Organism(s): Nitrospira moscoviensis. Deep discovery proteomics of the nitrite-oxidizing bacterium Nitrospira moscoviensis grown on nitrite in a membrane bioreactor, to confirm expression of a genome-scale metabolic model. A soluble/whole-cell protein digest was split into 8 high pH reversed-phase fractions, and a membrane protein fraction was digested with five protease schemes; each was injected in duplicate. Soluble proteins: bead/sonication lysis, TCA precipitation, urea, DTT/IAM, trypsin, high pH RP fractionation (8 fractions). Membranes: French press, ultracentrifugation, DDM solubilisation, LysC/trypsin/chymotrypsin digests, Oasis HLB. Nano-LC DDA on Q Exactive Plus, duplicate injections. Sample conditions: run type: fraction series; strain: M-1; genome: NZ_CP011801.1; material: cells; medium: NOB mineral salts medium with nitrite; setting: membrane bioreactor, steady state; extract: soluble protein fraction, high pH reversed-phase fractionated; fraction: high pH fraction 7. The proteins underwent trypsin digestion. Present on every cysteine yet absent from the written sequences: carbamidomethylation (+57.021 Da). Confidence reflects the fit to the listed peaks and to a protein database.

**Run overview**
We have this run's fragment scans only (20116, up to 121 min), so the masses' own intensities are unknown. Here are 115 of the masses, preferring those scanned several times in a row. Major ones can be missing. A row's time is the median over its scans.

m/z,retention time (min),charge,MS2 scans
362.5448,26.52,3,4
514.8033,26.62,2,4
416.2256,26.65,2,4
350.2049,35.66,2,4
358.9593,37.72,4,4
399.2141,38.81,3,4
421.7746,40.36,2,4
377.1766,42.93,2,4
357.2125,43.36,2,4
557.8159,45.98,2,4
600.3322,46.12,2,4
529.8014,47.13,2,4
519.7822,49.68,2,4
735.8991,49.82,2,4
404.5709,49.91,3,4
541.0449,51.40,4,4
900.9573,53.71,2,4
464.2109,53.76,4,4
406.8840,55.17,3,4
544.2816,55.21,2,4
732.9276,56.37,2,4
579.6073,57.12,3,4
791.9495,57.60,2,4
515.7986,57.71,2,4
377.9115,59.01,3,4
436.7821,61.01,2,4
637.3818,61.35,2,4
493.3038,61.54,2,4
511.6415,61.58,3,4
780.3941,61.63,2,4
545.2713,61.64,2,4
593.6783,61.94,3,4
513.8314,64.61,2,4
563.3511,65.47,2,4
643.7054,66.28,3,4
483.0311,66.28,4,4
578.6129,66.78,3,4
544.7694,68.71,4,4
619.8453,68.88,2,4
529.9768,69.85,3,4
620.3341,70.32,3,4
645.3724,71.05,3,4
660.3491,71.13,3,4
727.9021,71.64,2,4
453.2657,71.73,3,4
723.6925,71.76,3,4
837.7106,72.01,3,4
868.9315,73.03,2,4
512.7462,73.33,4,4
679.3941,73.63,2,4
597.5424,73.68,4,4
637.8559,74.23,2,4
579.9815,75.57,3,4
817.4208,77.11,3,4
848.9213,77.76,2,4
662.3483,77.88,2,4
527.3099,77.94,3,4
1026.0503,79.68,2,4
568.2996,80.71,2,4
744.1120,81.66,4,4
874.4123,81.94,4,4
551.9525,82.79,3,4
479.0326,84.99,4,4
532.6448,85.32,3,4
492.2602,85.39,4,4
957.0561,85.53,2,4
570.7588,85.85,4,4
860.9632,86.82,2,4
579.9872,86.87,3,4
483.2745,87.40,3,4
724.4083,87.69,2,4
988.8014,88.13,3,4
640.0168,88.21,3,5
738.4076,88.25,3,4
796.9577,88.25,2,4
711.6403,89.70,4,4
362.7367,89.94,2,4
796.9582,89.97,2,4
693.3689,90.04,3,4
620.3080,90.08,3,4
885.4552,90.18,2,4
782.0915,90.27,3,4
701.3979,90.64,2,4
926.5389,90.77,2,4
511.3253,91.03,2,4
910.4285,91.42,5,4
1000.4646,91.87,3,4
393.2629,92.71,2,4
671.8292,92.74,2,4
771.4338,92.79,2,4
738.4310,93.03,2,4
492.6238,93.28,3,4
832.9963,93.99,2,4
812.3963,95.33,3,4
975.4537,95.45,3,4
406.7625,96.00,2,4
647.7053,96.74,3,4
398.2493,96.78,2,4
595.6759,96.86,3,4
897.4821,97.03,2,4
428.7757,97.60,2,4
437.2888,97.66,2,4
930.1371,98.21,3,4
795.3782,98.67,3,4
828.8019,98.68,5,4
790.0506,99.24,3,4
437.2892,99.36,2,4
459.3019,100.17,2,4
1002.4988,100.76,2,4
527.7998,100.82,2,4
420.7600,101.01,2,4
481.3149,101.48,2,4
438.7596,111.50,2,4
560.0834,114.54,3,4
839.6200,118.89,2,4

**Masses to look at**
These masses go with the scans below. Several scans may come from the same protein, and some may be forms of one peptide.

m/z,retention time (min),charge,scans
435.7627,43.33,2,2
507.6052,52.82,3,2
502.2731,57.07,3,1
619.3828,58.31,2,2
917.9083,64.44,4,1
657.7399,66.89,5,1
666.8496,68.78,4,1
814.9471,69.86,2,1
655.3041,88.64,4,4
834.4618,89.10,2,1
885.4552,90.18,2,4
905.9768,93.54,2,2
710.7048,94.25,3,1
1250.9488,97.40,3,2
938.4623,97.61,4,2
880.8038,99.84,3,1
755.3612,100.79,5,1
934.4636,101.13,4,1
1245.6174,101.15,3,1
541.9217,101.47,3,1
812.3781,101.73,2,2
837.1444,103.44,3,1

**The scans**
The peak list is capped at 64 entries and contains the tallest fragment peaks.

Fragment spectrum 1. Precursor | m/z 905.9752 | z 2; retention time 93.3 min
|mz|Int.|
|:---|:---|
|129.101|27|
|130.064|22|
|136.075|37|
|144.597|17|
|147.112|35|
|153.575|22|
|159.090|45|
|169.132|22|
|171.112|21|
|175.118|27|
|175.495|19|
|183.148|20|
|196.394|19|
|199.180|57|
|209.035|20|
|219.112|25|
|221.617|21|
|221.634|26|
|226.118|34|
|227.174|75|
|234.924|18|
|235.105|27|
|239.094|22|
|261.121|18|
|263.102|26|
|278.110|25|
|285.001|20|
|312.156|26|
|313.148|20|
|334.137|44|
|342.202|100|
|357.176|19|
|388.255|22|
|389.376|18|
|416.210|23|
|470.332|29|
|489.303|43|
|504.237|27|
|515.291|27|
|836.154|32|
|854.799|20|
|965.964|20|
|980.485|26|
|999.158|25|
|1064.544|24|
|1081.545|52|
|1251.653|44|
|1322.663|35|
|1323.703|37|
Peptide call: LLDFAGITSEQFTAAVK (very likely, 90%)
Annotation: 129.10 is y(1)-H2O; 147.11 is y(1); 199.18 is a(2); 227.17 is b(2); 334.14 is int. DFA; 342.20 is b(3); 388.26 is y(4); 489.30 is y(5); 1081.55 is y(10); 1251.65 is y(12); 1322.66 is b(12)

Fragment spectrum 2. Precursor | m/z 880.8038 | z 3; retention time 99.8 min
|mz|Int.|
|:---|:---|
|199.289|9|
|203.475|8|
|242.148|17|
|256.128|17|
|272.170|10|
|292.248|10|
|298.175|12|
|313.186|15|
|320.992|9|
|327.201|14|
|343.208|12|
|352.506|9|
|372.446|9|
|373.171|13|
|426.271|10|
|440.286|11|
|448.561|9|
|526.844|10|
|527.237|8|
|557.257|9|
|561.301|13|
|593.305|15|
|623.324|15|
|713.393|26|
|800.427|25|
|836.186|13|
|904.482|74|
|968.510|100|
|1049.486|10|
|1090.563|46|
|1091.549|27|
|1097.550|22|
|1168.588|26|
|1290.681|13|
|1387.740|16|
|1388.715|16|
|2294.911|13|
Peptide call: VAAAILLQSYLEAQAEPASPAAAEVR via the M+1 peak (very likely, 90%)
Annotation: 242.15 is b(3); 256.13 is int. PAS; 313.19 is b(4); 327.20 is int. AAAI; 426.27 is b(5); 713.39 is y(7); 800.43 is y(8); 968.51 is y(10); 1097.55 is y(11); 1168.59 is y(12)

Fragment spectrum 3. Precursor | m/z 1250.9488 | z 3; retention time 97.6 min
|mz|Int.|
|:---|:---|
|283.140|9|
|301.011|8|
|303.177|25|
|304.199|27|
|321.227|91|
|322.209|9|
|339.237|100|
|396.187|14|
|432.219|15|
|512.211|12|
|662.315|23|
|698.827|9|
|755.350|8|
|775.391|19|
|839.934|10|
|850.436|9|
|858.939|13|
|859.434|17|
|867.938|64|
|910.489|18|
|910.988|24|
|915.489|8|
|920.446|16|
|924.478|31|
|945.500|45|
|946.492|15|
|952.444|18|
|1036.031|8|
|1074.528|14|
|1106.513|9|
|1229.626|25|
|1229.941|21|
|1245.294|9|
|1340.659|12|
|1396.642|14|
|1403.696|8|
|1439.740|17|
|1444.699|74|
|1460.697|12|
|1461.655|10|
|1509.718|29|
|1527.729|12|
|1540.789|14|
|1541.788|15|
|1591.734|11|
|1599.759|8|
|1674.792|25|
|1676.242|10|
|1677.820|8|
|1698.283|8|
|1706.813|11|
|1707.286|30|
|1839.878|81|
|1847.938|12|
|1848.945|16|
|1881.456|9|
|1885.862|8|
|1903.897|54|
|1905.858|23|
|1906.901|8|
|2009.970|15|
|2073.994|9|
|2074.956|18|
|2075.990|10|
Peptide call: KPIPGQNDLFETVTHGLPGSAM(+15.99)PSWEGILTEEQR (very likely, 90%)
Annotation: 283.14 is int. PGQ; 303.18 is y(2); 321.23 is b(3)-H2O; 322.21 is b(3)-NH3; 339.24 is b(3); 432.22 is y(3); 512.21 is int. PGQND; 662.32 is y(5); 775.39 is y(6); 850.44 is b(8); 858.94 is b(16)-H2O 2+; 859.43 is b(16)-NH3 2+; 867.94 is b(16) 2+; 915.49 is b(17)-H2O 2+; 920.45 is y(17)-CH4SO 2+; 924.48 is b(17) 2+; 945.50 is y(8); 946.49 is b(9)-NH3; 952.44 is y(17) 2+; 1036.03 is b(20)-H2O 2+; 1074.53 is y(9); 1245.29 is p-NH3 3+; 1340.66 is b(12); 1403.70 is b(26) 2+; 1439.74 is b(13); 1444.70 is y(12); 1527.73 is y(13)-CH4SO; 1540.79 is b(14); 1541.79 is b(14) isotope; 1591.73 is y(13); 1674.79 is y(31)-CH4SO 2+; 1698.28 is y(31)-NH3 2+; 1706.81 is y(31) 2+; 1839.88 is y(17)-CH4SO; 1847.94 is b(17); 1848.95 is b(17) isotope; 1885.86 is y(17)-H2O; 1903.90 is y(17); 2073.99 is y(19)

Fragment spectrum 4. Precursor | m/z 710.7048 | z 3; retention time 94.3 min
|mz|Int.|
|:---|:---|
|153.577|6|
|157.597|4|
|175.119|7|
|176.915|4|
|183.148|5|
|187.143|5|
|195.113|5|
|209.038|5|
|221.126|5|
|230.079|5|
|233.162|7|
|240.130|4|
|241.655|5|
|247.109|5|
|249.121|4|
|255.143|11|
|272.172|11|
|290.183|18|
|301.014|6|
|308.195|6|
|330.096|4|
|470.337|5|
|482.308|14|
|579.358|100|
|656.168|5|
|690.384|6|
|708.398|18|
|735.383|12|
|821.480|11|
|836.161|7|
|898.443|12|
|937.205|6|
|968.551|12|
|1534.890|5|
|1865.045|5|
Peptide call: KMAVSAFYYTFLEPPIPR (near certain, 99%)
Annotation: 175.12 is y(1); 195.11 is int. PP; 221.13 is int. TF-CO; 241.66 is y(4) 2+; 249.12 is int. TF; 255.14 is y(2)-NH3; 272.17 is y(2); 290.18 is y(5) 2+; 308.20 is int. PPI; 482.31 is y(4); 579.36 is y(5); 690.38 is y(6)-H2O; 708.40 is y(6); 735.38 is b(7); 821.48 is y(7); 898.44 is b(8); 968.55 is y(8)

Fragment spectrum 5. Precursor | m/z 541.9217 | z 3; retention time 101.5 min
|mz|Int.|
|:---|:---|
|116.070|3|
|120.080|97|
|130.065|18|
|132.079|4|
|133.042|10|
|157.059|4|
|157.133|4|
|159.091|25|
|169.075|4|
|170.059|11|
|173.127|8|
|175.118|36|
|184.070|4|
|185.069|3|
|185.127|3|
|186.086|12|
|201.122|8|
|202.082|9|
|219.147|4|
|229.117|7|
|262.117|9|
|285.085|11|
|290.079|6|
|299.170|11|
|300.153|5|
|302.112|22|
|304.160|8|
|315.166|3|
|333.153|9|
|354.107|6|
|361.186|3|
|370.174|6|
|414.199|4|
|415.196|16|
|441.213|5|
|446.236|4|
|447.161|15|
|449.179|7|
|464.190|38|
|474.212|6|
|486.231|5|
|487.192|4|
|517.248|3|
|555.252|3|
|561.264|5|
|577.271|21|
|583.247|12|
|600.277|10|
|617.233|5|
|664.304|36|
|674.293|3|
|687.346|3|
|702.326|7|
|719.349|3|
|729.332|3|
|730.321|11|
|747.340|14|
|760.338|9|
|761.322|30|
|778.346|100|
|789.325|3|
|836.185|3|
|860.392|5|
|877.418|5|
Peptide call: WDIANFVNSLCER (near certain, 99%)
Annotation: 120.08 is imm(F); 133.04 is imm(C(cam)); 157.13 is int. IA-CO; 159.09 is imm(W); 173.13 is int. SL-CO; 175.12 is y(1); 184.07 is int. NS-H2O; 185.13 is int. IA; 186.09 is int. AN; 201.12 is int. SL; 202.08 is int. NS; 229.12 is int. DI; 262.12 is int. NF; 290.08 is int. CE; 299.17 is int. IAN; 300.15 is int. DIA; 302.11 is b(2); 304.16 is y(2); 315.17 is int. NSL; 333.15 is int. ANF; 361.19 is int. NFV; 414.20 is int. DIAN; 415.20 is b(3); 446.24 is int. IANF; 447.16 is y(3)-NH3; 464.19 is y(3); 486.23 is b(4); 577.27 is y(4); 583.25 is b(5)-NH3; 600.28 is b(5); 664.30 is y(5); 719.35 is a(6); 729.33 is b(6)-H2O; 730.32 is b(6)-NH3; 747.34 is b(6); 760.34 is y(6)-H2O; 761.32 is y(6)-NH3; 778.35 is y(6); 860.39 is y(7)-NH3; 877.42 is y(7)

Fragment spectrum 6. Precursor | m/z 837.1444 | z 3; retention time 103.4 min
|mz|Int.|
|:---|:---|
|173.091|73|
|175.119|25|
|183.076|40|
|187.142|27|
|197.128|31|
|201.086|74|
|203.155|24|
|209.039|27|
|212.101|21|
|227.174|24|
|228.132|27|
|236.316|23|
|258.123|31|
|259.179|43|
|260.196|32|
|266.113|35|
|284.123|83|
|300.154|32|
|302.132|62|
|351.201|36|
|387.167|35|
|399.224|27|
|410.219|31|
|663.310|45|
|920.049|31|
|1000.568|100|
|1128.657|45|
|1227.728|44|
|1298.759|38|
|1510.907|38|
Peptide call: EATLWAEVVVLAVKPQTLDSVLK (very likely, 90%)
Annotation: 173.09 is a(2); 183.08 is b(2)-H2O; 201.09 is b(2); 258.12 is int. WA; 260.20 is y(2); 284.12 is b(3)-H2O; 300.15 is int. AEV; 302.13 is b(3); 387.17 is int. WAE; 399.22 is int. AEVV; 1000.57 is y(9); 1128.66 is y(10); 1227.73 is y(11); 1298.76 is y(12); 1510.91 is y(14)

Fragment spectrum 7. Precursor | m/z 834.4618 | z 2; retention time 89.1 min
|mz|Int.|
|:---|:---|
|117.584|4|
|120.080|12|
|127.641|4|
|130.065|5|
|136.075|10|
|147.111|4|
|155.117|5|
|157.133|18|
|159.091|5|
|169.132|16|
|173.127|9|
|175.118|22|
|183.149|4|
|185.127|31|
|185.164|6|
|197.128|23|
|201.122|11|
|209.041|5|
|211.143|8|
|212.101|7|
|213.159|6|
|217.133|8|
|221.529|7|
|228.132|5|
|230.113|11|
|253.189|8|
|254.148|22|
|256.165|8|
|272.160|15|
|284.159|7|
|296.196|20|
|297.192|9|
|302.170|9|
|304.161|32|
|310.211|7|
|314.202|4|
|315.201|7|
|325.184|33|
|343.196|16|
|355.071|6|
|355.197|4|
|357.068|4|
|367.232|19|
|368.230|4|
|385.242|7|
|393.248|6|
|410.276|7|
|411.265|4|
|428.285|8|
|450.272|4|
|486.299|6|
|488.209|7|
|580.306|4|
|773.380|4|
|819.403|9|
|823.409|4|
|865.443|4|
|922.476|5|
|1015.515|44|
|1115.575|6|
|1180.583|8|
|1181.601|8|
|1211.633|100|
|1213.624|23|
Peptide call: LAASLPVPVITWDER via the M+1 peak (near certain, 99%)
Annotation: 157.13 is a(2); 159.09 is imm(W); 169.13 is int. PV-CO; 173.13 is int. SL-CO; 175.12 is y(1); 183.15 is int. LP-CO; 185.13 is b(2); 185.16 is int. VI-CO; 197.13 is int. PV; 201.12 is int. SL; 211.14 is int. LP; 212.10 is int. AAS-H2O; 213.16 is int. VI; 230.11 is int. AAS; 254.15 is int. ASL-H2O; 256.17 is b(3); 272.16 is int. ASL; 296.20 is int. VPV; 304.16 is y(2); 310.21 is int. LPV; 315.20 is a(4); 325.18 is b(4)-H2O; 343.20 is b(4); 393.25 is int. PVPV; 819.40 is y(6); 1015.52 is y(8); 1211.63 is y(10)

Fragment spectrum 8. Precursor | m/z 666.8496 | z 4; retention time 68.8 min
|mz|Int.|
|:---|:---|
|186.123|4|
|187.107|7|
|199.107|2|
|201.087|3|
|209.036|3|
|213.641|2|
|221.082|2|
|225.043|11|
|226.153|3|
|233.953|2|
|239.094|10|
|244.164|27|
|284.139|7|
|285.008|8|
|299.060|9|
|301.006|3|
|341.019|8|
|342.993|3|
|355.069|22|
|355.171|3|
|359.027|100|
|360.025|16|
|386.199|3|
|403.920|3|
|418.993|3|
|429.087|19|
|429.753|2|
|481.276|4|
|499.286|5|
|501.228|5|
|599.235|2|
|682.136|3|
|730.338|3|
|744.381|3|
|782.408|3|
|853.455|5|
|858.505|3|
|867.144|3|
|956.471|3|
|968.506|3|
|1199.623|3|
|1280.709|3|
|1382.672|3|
Peptide call: SVAEGKLPWAPTEVNIDIKEQDPK (toss-up, 60%) or something else (toss-up, 40%)
Annotation: 187.11 is b(2); 226.15 is y(2)-H2O; 244.16 is y(2); 744.38 is y(6); 968.51 is b(9); 1199.62 is y(10)

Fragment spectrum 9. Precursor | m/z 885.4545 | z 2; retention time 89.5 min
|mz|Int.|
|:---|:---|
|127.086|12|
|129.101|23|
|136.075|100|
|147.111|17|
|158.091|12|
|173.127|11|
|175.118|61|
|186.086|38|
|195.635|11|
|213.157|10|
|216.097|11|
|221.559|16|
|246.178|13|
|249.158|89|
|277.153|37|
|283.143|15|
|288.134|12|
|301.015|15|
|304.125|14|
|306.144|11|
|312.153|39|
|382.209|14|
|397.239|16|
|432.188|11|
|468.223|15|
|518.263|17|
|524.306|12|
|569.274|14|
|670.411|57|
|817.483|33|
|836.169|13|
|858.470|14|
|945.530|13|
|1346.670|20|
Peptide call: YLFGTNEQFPVDIVK (near certain, 99%)
Annotation: 129.10 is y(1)-H2O; 136.08 is imm(Y); 147.11 is y(1); 213.16 is int. IV; 216.10 is int. TN; 246.18 is y(2); 249.16 is a(2); 277.15 is b(2); 288.13 is int. FGT-H2O; 306.14 is int. FGT; 312.15 is int. PVD; 524.31 is int. PVDIV; 670.41 is y(6); 817.48 is y(7); 945.53 is y(8); 1346.67 is y(12)

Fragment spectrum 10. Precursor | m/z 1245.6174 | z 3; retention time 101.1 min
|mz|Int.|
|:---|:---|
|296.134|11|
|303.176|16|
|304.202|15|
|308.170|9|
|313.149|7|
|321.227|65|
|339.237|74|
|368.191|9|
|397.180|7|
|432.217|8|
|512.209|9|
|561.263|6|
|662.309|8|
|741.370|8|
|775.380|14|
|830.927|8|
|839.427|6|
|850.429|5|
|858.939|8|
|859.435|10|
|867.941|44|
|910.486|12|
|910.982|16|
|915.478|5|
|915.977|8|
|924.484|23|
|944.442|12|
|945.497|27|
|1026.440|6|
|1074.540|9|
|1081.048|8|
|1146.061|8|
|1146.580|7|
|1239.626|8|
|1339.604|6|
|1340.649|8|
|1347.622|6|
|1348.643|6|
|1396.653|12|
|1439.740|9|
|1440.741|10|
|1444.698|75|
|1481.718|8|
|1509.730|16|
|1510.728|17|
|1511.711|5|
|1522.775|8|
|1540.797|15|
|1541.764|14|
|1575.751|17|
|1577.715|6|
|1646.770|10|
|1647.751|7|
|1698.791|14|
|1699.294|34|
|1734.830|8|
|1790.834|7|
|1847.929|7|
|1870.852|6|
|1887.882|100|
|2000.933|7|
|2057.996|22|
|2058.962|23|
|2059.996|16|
Compared with scan 3, the neutral mass is about 15.99 Da lighter. Recurring here: that scan's b(17) 2+, y(2), y(3), y(5), y(6), y(8), y(9) and y(12). Shifted by that mass, divided by the ion's charge: scan 3's y(13) to 1575.75, y(17) to 1887.88, y(17) 2+ to 944.44, y(19) to 2058.00, y(31) 2+ to 1698.79.
Peptide call: KPIPGQNDLFETVTHGLPGSAMPSWEGILTEEQR (near certain, 99%)
Annotation: 296.13 is int. THG; 303.18 is y(2); 308.17 is int. HGL; 313.15 is int. PGSA; 321.23 is b(3)-H2O; 339.24 is b(3); 397.18 is int. PGQN; 432.22 is y(3); 512.21 is int. PGQND; 561.26 is y(4); 662.31 is y(5); 775.38 is y(6); 830.93 is b(15)-NH3 2+; 839.43 is b(15) 2+; 850.43 is b(8); 858.94 is b(16)-H2O 2+; 859.44 is b(16)-NH3 2+; 867.94 is b(16) 2+; 915.48 is b(17)-H2O 2+; 915.98 is b(17)-NH3 2+; 924.48 is b(17) 2+; 944.44 is y(17) 2+; 945.50 is y(8); 1074.54 is y(9); 1146.06 is b(22) 2+; 1239.63 is b(11); 1439.74 is b(13); 1440.74 is b(13) isotope; 1444.70 is y(12); 1522.78 is b(14)-H2O; 1540.80 is b(14); 1575.75 is y(13); 1646.77 is y(14); 1698.79 is y(31) 2+; 1699.29 is y(31) 2+ isotope; 1790.83 is y(16); 1847.93 is b(17); 1870.85 is y(17)-NH3; 1887.88 is y(17); 2058.00 is y(19)

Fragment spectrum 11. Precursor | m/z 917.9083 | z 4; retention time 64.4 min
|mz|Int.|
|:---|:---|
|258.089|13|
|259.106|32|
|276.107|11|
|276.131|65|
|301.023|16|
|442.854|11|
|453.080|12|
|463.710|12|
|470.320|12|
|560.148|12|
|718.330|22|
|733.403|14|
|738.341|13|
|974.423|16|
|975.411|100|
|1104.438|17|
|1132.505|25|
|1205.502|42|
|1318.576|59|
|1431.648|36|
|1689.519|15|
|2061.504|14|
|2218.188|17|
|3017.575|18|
Peptide call: FQQGFFSVSRPCGQCEGAGHIITEPCPTCQGR (toss-up, 60%) or something else (toss-up, 40%)
Annotation: 258.09 is int. PC; 259.11 is b(2)-NH3; 276.13 is b(2); 718.33 is y(6); 975.41 is y(8); 1104.44 is y(9); 1205.50 is y(10); 1318.58 is y(11); 1431.65 is y(12)

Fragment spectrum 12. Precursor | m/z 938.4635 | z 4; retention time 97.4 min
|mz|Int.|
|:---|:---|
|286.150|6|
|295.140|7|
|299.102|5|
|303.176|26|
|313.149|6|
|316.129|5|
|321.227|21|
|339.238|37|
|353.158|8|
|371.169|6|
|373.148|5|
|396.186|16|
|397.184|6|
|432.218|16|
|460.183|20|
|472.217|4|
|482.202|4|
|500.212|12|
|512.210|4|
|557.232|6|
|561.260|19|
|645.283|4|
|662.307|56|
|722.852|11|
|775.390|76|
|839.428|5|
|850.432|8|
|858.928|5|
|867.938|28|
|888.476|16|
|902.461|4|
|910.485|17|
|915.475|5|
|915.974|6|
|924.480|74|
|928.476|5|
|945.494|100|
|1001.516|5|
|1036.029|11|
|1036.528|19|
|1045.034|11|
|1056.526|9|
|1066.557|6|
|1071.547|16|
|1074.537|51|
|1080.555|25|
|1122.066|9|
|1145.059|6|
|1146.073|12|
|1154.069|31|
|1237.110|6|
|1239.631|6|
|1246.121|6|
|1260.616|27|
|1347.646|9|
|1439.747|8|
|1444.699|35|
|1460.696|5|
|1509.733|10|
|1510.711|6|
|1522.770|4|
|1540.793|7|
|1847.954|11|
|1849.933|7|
The same neutral mass as scan 3, at another charge and at about the same time. Shared peaks include scan 3's b(17) 2+, y(2), y(3), y(5), y(6), y(8), y(9) and y(12).
Peptide call: KPIPGQNDLFETVTHGLPGSAM(+15.99)PSWEGILTEEQR (near certain, 99%)
Annotation: 286.15 is y(2)-NH3; 303.18 is y(2); 313.15 is int. PGSA; 316.13 is int. WE; 321.23 is b(3)-H2O; 339.24 is b(3); 353.16 is int. PSW-H2O; 371.17 is int. PSW; 373.15 is int. WEG; 397.18 is int. PGQN; 432.22 is y(3); 460.18 is int. SWEG; 500.21 is int. PSWE; 512.21 is int. PGQND; 557.23 is int. PSWEG; 561.26 is y(4); 645.28 is y(5)-NH3; 662.31 is y(5); 722.85 is y(12) 2+; 775.39 is y(6); 839.43 is b(15) 2+; 850.43 is b(8); 858.93 is b(16)-H2O 2+; 867.94 is b(16) 2+; 888.48 is y(7); 915.48 is b(17)-H2O 2+; 915.97 is b(17)-NH3 2+; 924.48 is b(17) 2+; 928.48 is y(8)-NH3; 945.49 is y(8); 1001.52 is b(19) 2+; 1036.03 is b(20)-H2O 2+; 1036.53 is b(20)-NH3 2+; 1045.03 is b(20) 2+; 1056.53 is y(9)-H2O; 1071.55 is b(21)-H2O 2+; 1074.54 is y(9); 1080.56 is b(21) 2+; 1145.06 is b(22)-H2O 2+; 1154.07 is b(22) 2+; 1237.11 is b(24)-H2O 2+; 1239.63 is b(11); 1246.12 is b(24) 2+; 1260.62 is y(10); 1347.65 is y(11); 1439.75 is b(13); 1444.70 is y(12); 1522.77 is b(14)-H2O; 1540.79 is b(14); 1847.95 is b(17)

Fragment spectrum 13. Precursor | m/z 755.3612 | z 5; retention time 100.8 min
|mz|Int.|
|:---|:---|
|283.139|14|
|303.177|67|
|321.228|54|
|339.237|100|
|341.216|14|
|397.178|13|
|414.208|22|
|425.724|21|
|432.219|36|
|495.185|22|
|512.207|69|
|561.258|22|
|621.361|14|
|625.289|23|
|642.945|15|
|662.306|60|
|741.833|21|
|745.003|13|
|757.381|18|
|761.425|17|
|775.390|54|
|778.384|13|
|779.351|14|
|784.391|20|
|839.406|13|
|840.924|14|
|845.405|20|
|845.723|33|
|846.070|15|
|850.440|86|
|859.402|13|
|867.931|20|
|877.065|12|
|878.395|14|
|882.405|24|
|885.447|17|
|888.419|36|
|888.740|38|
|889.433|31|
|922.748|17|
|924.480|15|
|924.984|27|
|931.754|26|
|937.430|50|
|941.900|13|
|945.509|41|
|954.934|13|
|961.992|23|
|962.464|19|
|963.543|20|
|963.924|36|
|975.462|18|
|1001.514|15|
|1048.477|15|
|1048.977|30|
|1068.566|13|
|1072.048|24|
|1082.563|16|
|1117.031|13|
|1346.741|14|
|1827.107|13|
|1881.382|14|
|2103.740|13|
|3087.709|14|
Against scan 10, this peptide measures about 37.94 Da heavier. Shared peaks include scan 10's b(16) 2+, b(17) 2+, y(2), y(3), y(4), y(5), y(6) and y(8).
Peptide call: KPIPGQNDLFETVTHGLPGSAMPSWEGILTEEQR with a calcium ion in place of two protons (+37.947 Da) (unlocalised) (very likely, 90%)
Annotation: 283.14 is int. PGQ; 303.18 is y(2); 321.23 is b(3)-H2O; 339.24 is b(3); 414.21 is y(3)-H2O; 425.72 is b(8) 2+; 432.22 is y(3); 512.21 is int. PGQND; 561.26 is y(4); 621.36 is b(6); 625.29 is int. PGQNDL; 662.31 is y(5); 741.83 is y(12) 2+; 745.00 is y(20) 3+; 757.38 is y(6)-H2O; 775.39 is y(6); 845.41 is y(23) 3+; 850.44 is b(8); 867.93 is b(16) 2+; 888.42 is y(24) 3+; 924.48 is b(17) 2+; 924.98 is b(17) 2+ isotope; 937.43 is y(25) 3+; 945.51 is y(8); 962.46 is b(27) 3+; 963.54 is b(9); 1001.51 is b(19) 2+; 1048.48 is y(19) 2+; 1048.98 is y(19) 2+ isotope; 1072.05 is b(21)-NH3 2+

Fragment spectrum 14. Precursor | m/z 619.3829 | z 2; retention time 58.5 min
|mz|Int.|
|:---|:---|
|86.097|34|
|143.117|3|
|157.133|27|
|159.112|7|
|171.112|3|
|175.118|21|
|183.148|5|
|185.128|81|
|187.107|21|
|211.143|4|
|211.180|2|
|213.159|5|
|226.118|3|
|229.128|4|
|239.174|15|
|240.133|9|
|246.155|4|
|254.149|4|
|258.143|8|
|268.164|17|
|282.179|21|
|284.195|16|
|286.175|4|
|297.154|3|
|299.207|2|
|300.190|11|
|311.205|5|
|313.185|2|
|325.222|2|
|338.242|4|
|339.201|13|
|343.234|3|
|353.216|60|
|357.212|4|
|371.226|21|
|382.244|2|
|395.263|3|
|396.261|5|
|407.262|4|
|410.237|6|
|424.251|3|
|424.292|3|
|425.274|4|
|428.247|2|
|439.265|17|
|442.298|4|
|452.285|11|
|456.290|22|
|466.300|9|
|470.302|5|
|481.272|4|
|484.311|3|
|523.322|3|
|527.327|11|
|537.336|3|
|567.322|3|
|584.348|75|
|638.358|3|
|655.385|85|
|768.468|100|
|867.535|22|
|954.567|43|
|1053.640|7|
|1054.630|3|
Peptide call: LAVSVIAGAPIAR (near certain, 99%)
Annotation: 86.10 is imm(L/I); 143.12 is int. AV-CO; 157.13 is a(2); 159.11 is int. VS-CO; 171.11 is int. AV; 175.12 is y(1); 183.15 is int. PI-CO; 185.13 is b(2); 187.11 is int. VS; 211.14 is int. PI; 213.16 is int. VI; 226.12 is int. GAP; 229.13 is y(2)-NH3; 240.13 is int. AVS-H2O; 246.16 is y(2); 258.14 is int. AVS; 268.16 is int. VSV-H2O; 282.18 is int. API; 284.20 is b(3); 286.18 is int. VSV; 297.15 is int. AGAP; 300.19 is int. SVI; 313.19 is int. IAGA; 339.20 is int. GAPI; 343.23 is a(4); 353.22 is b(4)-H2O; 357.21 is int. AVSV; 371.23 is b(4); 439.27 is y(4)-NH3; 452.29 is b(5)-H2O; 456.29 is y(4); 527.33 is y(5); 567.32 is y(6)-NH3; 584.35 is y(6); 638.36 is y(7)-NH3; 655.39 is y(7); 768.47 is y(8); 867.54 is y(9); 954.57 is y(10); 1053.64 is y(11)

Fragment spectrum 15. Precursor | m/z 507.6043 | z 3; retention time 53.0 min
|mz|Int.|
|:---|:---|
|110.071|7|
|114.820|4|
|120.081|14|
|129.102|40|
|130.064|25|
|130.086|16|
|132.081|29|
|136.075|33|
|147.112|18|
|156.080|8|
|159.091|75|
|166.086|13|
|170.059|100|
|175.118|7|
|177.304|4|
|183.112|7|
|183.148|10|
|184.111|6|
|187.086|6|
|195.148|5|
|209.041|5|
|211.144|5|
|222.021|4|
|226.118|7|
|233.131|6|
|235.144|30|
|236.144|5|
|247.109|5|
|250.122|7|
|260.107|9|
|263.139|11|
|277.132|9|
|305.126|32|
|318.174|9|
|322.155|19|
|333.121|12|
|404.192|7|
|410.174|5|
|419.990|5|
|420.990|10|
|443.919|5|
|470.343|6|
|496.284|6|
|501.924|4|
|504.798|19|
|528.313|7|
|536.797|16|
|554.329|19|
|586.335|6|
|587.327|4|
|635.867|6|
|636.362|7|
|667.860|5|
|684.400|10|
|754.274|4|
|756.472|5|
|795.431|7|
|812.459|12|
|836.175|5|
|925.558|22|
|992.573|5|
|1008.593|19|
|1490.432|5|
Peptide call: WYVM(+15.99)IQRPLGNK (near certain, 99%)
Annotation: 129.10 is y(1)-H2O; 130.09 is y(1)-NH3; 136.08 is imm(Y); 147.11 is y(1); 159.09 is imm(W); 318.17 is y(3); 322.16 is a(2); 410.17 is int. YVM(+15.99); 501.92 is p-NH3 3+; 504.80 is y(9)-CH4SO 2+; 528.31 is y(5); 536.80 is y(9) 2+; 554.33 is y(10)-CH4SO 2+; 586.34 is y(10) 2+; 635.87 is y(11)-CH4SO 2+; 667.86 is y(11) 2+; 812.46 is y(7); 925.56 is y(8); 1008.59 is y(9)-CH4SO

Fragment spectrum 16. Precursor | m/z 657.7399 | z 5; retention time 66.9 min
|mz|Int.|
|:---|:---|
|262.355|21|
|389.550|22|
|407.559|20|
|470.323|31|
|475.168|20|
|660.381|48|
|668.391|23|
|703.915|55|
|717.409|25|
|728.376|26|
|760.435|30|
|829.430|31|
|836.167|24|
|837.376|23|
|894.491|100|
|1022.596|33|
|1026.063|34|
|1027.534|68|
Peptide call: LANEGEHGSNAGPPGDLYVAITVKPHPIFQR (toss-up, 60%) or something else (toss-up, 40%)
Annotation: 660.38 is y(5); 668.39 is y(11) 2+; 703.92 is y(12) 2+; 894.49 is y(7); 1022.60 is y(8); 1026.06 is y(18) 2+
Further peaks fit a co-eluting peptide: IKNYQIIAPTTWNVGPR, charge 3, m/z 657.70; its peaks: 728.38 is y(6); 760.44 is b(6); 829.43 is y(7); 1027.53 is y(9)

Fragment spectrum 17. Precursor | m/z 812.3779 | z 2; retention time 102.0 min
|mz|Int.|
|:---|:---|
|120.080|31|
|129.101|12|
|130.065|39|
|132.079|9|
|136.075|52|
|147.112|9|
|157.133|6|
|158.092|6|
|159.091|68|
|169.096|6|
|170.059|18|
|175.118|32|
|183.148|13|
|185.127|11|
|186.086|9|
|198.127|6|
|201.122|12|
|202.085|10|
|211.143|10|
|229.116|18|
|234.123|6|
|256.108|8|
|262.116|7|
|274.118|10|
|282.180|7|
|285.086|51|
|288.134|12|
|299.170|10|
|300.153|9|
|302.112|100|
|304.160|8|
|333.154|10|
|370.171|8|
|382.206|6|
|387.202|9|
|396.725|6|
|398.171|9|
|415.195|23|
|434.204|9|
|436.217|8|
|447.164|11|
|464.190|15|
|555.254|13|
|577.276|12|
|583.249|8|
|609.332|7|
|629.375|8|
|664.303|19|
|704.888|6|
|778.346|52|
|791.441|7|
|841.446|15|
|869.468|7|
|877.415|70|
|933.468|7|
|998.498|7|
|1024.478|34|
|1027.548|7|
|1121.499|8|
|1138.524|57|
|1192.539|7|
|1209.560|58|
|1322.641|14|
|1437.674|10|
The same neutral mass as scan 5, in a different charge state. Recurring here: that scan's b(3), y(1), y(2), y(3), y(4), y(5), y(6) and y(7).
Peptide call: WDIANFVNSLCER (near certain, 99%)
Annotation: 120.08 is imm(F); 157.13 is int. IA-CO; 158.09 is y(1)-NH3; 159.09 is imm(W); 175.12 is y(1); 185.13 is int. IA; 186.09 is int. AN; 201.12 is int. SL; 229.12 is int. DI; 234.12 is int. NF-CO; 262.12 is int. NF; 274.12 is a(2); 299.17 is int. IAN; 300.15 is int. DIA; 302.11 is b(2); 304.16 is y(2); 333.15 is int. ANF; 387.20 is a(3); 415.20 is b(3); 447.16 is y(3)-NH3; 464.19 is y(3); 577.28 is y(4); 583.25 is b(5)-NH3; 664.30 is y(5); 778.35 is y(6); 877.42 is y(7); 1024.48 is y(8); 1121.50 is y(9)-NH3; 1138.52 is y(9); 1192.54 is y(10)-NH3; 1209.56 is y(10); 1322.64 is y(11); 1437.67 is y(12)

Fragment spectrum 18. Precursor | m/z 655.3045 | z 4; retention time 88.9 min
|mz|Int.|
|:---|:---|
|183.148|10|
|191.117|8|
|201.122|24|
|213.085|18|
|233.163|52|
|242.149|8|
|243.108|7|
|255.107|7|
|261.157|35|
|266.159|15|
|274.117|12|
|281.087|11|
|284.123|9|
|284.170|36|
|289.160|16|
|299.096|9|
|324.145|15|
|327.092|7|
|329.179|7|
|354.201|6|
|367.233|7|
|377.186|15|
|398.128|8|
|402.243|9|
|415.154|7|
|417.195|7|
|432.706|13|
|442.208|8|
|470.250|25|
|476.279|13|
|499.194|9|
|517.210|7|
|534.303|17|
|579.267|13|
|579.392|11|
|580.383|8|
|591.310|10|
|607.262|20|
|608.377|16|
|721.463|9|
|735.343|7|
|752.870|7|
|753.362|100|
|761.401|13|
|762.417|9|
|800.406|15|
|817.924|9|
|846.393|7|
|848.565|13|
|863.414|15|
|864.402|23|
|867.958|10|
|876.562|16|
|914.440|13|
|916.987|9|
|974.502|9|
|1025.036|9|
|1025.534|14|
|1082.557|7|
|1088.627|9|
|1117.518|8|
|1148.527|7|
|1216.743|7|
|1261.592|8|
Peptide call: GDGNAFNLKDDWGFSIQPADWHK (toss-up, 60%) or something else (toss-up, 40%)
Annotation: 243.11 is int. GNA; 266.16 is y(2)-H2O; 284.12 is int. PAD; 284.17 is y(2); 327.09 is b(4)-NH3; 329.18 is int. SIQ; 377.19 is y(6) 2+; 398.13 is b(5)-NH3; 415.15 is b(5); 432.71 is y(7)-NH3 2+; 470.25 is y(3); 607.26 is int. PADWH; 735.34 is y(18) 3+; 753.36 is y(6); 863.41 is y(7)-H2O; 864.40 is y(7)-NH3

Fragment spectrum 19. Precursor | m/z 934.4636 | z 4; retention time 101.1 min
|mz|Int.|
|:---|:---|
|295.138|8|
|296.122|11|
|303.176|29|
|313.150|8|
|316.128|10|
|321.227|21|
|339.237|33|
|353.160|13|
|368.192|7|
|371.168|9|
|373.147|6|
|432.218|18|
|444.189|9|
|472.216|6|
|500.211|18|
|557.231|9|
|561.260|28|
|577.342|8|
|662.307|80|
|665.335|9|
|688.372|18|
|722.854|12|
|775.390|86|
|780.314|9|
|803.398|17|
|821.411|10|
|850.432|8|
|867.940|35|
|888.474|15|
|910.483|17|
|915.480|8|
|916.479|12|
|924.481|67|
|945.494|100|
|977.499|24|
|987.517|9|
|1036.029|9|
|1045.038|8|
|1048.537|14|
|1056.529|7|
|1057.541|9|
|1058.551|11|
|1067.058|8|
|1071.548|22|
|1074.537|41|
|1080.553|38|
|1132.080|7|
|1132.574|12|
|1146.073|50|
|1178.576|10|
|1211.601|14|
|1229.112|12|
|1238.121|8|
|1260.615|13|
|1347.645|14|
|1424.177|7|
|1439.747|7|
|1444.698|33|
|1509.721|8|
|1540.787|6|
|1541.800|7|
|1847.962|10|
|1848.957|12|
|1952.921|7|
The same neutral mass as scan 10, at another charge and at about the same time. The peaks in common include that scan's y(2), y(3), y(4), y(5), y(6), y(8), y(9) and y(12).
Peptide call: KPIPGQNDLFETVTHGLPGSAMPSWEGILTEEQR (near certain, 99%)
Annotation: 303.18 is y(2); 313.15 is int. PGSA; 316.13 is int. WE; 321.23 is b(3)-H2O; 339.24 is b(3); 353.16 is int. PSW-H2O; 371.17 is int. PSW; 373.15 is int. WEG; 432.22 is y(3); 444.19 is int. PGSAM; 500.21 is int. PSWE; 557.23 is int. PSWEG; 561.26 is y(4); 662.31 is y(5); 722.85 is y(12) 2+; 775.39 is y(6); 850.43 is b(8); 867.94 is b(16) 2+; 888.47 is y(7); 915.48 is b(17)-H2O 2+; 924.48 is b(17) 2+; 945.49 is y(8); 1036.03 is b(20)-H2O 2+; 1045.04 is b(20) 2+; 1056.53 is y(9)-H2O; 1057.54 is y(9)-H2O isotope; 1058.55 is y(9)-H2O 2nd isotope; 1071.55 is b(21)-H2O 2+; 1074.54 is y(9); 1080.55 is b(21) 2+; 1146.07 is b(22) 2+; 1229.11 is b(24)-H2O 2+; 1238.12 is b(24) 2+; 1260.62 is y(10); 1347.65 is y(11); 1424.18 is b(27) 2+; 1439.75 is b(13); 1444.70 is y(12); 1540.79 is b(14); 1541.80 is b(14) isotope; 1847.96 is b(17); 1848.96 is b(17) isotope

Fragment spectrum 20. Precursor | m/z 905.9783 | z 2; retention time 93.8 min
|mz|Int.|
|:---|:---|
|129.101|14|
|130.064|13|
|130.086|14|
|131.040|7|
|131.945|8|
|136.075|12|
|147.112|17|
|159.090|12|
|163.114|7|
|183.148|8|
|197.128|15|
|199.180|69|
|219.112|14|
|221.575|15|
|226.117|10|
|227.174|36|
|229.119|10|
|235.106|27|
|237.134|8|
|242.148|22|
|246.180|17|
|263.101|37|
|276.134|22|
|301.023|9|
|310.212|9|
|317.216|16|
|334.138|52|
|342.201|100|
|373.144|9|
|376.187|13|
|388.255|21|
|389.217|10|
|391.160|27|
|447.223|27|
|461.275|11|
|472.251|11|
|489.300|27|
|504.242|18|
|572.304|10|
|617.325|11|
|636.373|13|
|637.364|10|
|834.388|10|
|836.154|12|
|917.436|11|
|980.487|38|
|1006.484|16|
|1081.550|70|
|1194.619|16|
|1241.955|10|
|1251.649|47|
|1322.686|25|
The same precursor as scan 1 and at about the same time. Shared peaks include that scan's b(2), b(3), y(1), y(4), y(5), y(10) and y(12).
Peptide call: LLDFAGITSEQFTAAVK (near certain, 99%)
Annotation: 129.10 is y(1)-H2O; 130.09 is y(1)-NH3; 147.11 is y(1); 199.18 is a(2); 219.11 is int. FA; 227.17 is b(2); 229.12 is int. LD; 235.11 is int. DF-CO; 242.15 is int. AGI; 246.18 is y(2); 263.10 is int. DF; 276.13 is int. QF; 317.22 is y(3); 334.14 is int. DFA; 342.20 is b(3); 376.19 is int. LDF; 388.26 is y(4); 389.22 is int. FAGI; 391.16 is int. DFAG; 447.22 is int. LDFA; 489.30 is y(5); 617.33 is b(6); 636.37 is y(6); 1081.55 is y(10); 1194.62 is y(11); 1251.65 is y(12); 1322.69 is y(13)

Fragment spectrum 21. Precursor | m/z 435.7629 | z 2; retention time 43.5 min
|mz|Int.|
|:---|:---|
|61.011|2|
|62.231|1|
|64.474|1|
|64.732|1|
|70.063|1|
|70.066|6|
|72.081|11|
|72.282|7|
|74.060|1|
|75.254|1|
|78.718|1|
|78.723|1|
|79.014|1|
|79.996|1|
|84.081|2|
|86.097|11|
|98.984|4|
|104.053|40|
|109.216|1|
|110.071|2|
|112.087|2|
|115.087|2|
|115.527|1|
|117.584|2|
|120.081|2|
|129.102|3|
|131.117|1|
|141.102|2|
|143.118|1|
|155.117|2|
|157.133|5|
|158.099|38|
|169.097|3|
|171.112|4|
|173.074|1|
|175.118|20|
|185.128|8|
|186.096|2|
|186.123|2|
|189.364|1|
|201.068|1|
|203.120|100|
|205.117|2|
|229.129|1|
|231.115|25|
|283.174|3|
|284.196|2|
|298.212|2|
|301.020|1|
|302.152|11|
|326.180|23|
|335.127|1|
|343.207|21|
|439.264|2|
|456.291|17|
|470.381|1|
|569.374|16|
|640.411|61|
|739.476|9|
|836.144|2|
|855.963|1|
Peptide call: MVALLPAR (near certain, 99%)
Annotation: 70.07 is imm(P); 72.08 is imm(V); 86.10 is imm(L/I); 104.05 is imm(M); 112.09 is imm(R-NH3); 141.10 is int. PA-CO; 143.12 is int. VA-CO; 157.13 is int. AL-CO; 169.10 is int. PA; 171.11 is int. VA; 175.12 is y(1); 185.13 is int. AL; 203.12 is a(2); 229.13 is y(2)-NH3; 231.12 is b(2); 284.20 is int. VAL; 298.21 is int. ALL; 302.15 is b(3); 326.18 is y(3)-NH3; 343.21 is y(3); 439.26 is y(4)-NH3; 456.29 is y(4); 569.37 is y(5); 640.41 is y(6); 739.48 is y(7)

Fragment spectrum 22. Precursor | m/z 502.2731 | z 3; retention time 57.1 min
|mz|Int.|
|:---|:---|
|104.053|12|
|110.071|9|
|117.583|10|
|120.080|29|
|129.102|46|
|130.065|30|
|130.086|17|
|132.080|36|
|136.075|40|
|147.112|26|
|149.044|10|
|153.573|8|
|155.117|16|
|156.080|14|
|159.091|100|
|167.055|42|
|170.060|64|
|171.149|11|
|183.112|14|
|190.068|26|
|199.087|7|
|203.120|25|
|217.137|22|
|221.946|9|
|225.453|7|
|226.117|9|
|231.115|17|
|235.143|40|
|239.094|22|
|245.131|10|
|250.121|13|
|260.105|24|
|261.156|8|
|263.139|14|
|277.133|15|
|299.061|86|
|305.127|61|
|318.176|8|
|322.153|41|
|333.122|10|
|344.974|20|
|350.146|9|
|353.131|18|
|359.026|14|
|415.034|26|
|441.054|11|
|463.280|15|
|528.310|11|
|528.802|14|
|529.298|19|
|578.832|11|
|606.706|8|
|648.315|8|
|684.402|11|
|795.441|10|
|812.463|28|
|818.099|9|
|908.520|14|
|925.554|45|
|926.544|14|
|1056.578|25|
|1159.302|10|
Compared with scan 15, the neutral mass is about 15.99 Da lighter. The peaks in common include that scan's y(1), y(3), y(5), y(7) and y(8). Moved by the same mass, divided by the ion's charge: scan 15's y(9) 2+ to 528.80.
Peptide call: WYVMIQRPLGNK (near certain, 99%)
Annotation: 104.05 is imm(M); 129.10 is y(1)-H2O; 130.09 is y(1)-NH3; 136.08 is imm(Y); 147.11 is y(1); 159.09 is imm(W); 261.16 is y(2); 318.18 is y(3); 322.15 is a(2); 350.15 is b(2); 463.28 is y(8) 2+; 528.31 is y(5); 528.80 is y(9) 2+; 684.40 is y(6); 795.44 is y(7)-NH3; 812.46 is y(7); 908.52 is y(8)-NH3; 925.55 is y(8); 1056.58 is y(9)

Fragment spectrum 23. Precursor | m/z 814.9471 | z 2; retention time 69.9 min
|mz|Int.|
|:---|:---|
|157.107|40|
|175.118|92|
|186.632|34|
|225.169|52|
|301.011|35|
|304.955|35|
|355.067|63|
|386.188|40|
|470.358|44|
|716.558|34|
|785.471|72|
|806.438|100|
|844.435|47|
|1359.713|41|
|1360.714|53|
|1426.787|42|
Peptide call: RLPASGFDVVALPMR (toss-up, 60%) or something else (toss-up, 40%)
Annotation: 157.11 is y(1)-H2O; 175.12 is y(1); 386.19 is y(3)-NH3; 785.47 is y(7); 806.44 is p-NH3 2+; 844.44 is b(8); 1359.71 is y(13); 1360.71 is y(13) isotope

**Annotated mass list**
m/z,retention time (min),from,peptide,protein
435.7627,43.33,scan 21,MVALLPAR,Putative cyclase (A0A0K2GCQ4)
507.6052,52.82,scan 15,WYVM(+15.99)IQRPLGNK,"Putative Nitrite oxidoreductase, cytochrome c containing membrane subunit (A0A0K2GHE3)"
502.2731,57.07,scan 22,WYVMIQRPLGNK,"Putative Nitrite oxidoreductase, cytochrome c containing membrane subunit (A0A0K2GHE3)"
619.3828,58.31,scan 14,LAVSVIAGAPIAR,proC
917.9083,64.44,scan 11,FQQGFFSVSRPCGQCEGAGHIITEPCPTCQGR (uncertain),"dnaJ, if the peptide is right"
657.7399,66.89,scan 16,LANEGEHGSNAGPPGDLYVAITVKPHPIFQR (uncertain),"dnaJ, if the peptide is right"
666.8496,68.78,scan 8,SVAEGKLPWAPTEVNIDIKEQDPK (uncertain),"Putative Nitrite oxidoreductase, cytochrome c containing membrane subunit (A0A0K2GHE3), if the peptide is right"
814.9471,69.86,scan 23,RLPASGFDVVALPMR (uncertain),"Putative cyclase (A0A0K2GCQ4), if the peptide is right"
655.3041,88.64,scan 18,GDGNAFNLKDDWGFSIQPADWHK (uncertain),"Putative Nitrite oxidoreductase, cytochrome c containing membrane subunit (A0A0K2GHE3), if the peptide is right"
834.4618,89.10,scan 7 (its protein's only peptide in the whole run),LAASLPVPVITWDER via the M+1 peak,yqgF (rests on one peptide)
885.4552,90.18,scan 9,YLFGTNEQFPVDIVK,"Putative Nitrite oxidoreductase, cytochrome c containing membrane subunit (A0A0K2GHE3)"
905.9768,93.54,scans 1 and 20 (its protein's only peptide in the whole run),LLDFAGITSEQFTAAVK,DUF5069 domain-containing protein (A0A0K2GD62) (rests on one peptide)
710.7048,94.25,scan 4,KMAVSAFYYTFLEPPIPR,"Putative Nitrite oxidoreductase, cytochrome c containing membrane subunit (A0A0K2GHE3)"
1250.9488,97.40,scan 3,KPIPGQNDLFETVTHGLPGSAM(+15.99)PSWEGILTEEQR,"Putative Nitrite oxidoreductase, cytochrome c containing membrane subunit (A0A0K2GHE3)"
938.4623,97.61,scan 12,KPIPGQNDLFETVTHGLPGSAM(+15.99)PSWEGILTEEQR,"Putative Nitrite oxidoreductase, cytochrome c containing membrane subunit (A0A0K2GHE3)"
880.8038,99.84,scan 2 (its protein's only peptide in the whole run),VAAAILLQSYLEAQAEPASPAAAEVR via the M+1 peak,yqgF (rests on one peptide)
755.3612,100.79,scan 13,"KPIPGQNDLFETVTHGLPGSAMPSWEGILTEEQR plus a calcium ion in place of two protons (+37.947 Da), site not determined","Putative Nitrite oxidoreductase, cytochrome c containing membrane subunit (A0A0K2GHE3)"
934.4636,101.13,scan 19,KPIPGQNDLFETVTHGLPGSAMPSWEGILTEEQR,"Putative Nitrite oxidoreductase, cytochrome c containing membrane subunit (A0A0K2GHE3)"
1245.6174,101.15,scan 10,KPIPGQNDLFETVTHGLPGSAMPSWEGILTEEQR,"Putative Nitrite oxidoreductase, cytochrome c containing membrane subunit (A0A0K2GHE3)"
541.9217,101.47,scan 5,WDIANFVNSLCER,"Putative Nitrite oxidoreductase, cytochrome c containing membrane subunit (A0A0K2GHE3)"
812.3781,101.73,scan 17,WDIANFVNSLCER,"Putative Nitrite oxidoreductase, cytochrome c containing membrane subunit (A0A0K2GHE3)"
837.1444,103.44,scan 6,EATLWAEVVVLAVKPQTLDSVLK,proC

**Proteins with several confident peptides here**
- Scans 2 and 7: 2 peptides of Putative pre-16S rRNA nuclease (yqgF, A0A0K2GDI2). These scans cover residues 83-97 and 124-149 of its 190 residues.
- Scans 3, 4, 5, 9, 10, 12, 13, 15, 17, 19 and 22: 5 peptides of Putative Nitrite oxidoreductase, cytochrome c containing membrane subunit (NITMOv2_3640, A0A0K2GHE3). These scans cover residues 112-145, 275-287, 441-455, 496-507 and 541-558 of its 591 residues. Scans 8 and 18 may belong here too.
- Scans 6 and 14: 2 peptides of Pyrroline-5-carboxylate reductase (proC, A0A0K2G8X8). These scans cover residues 64-86 and 96-108 of its 272 residues.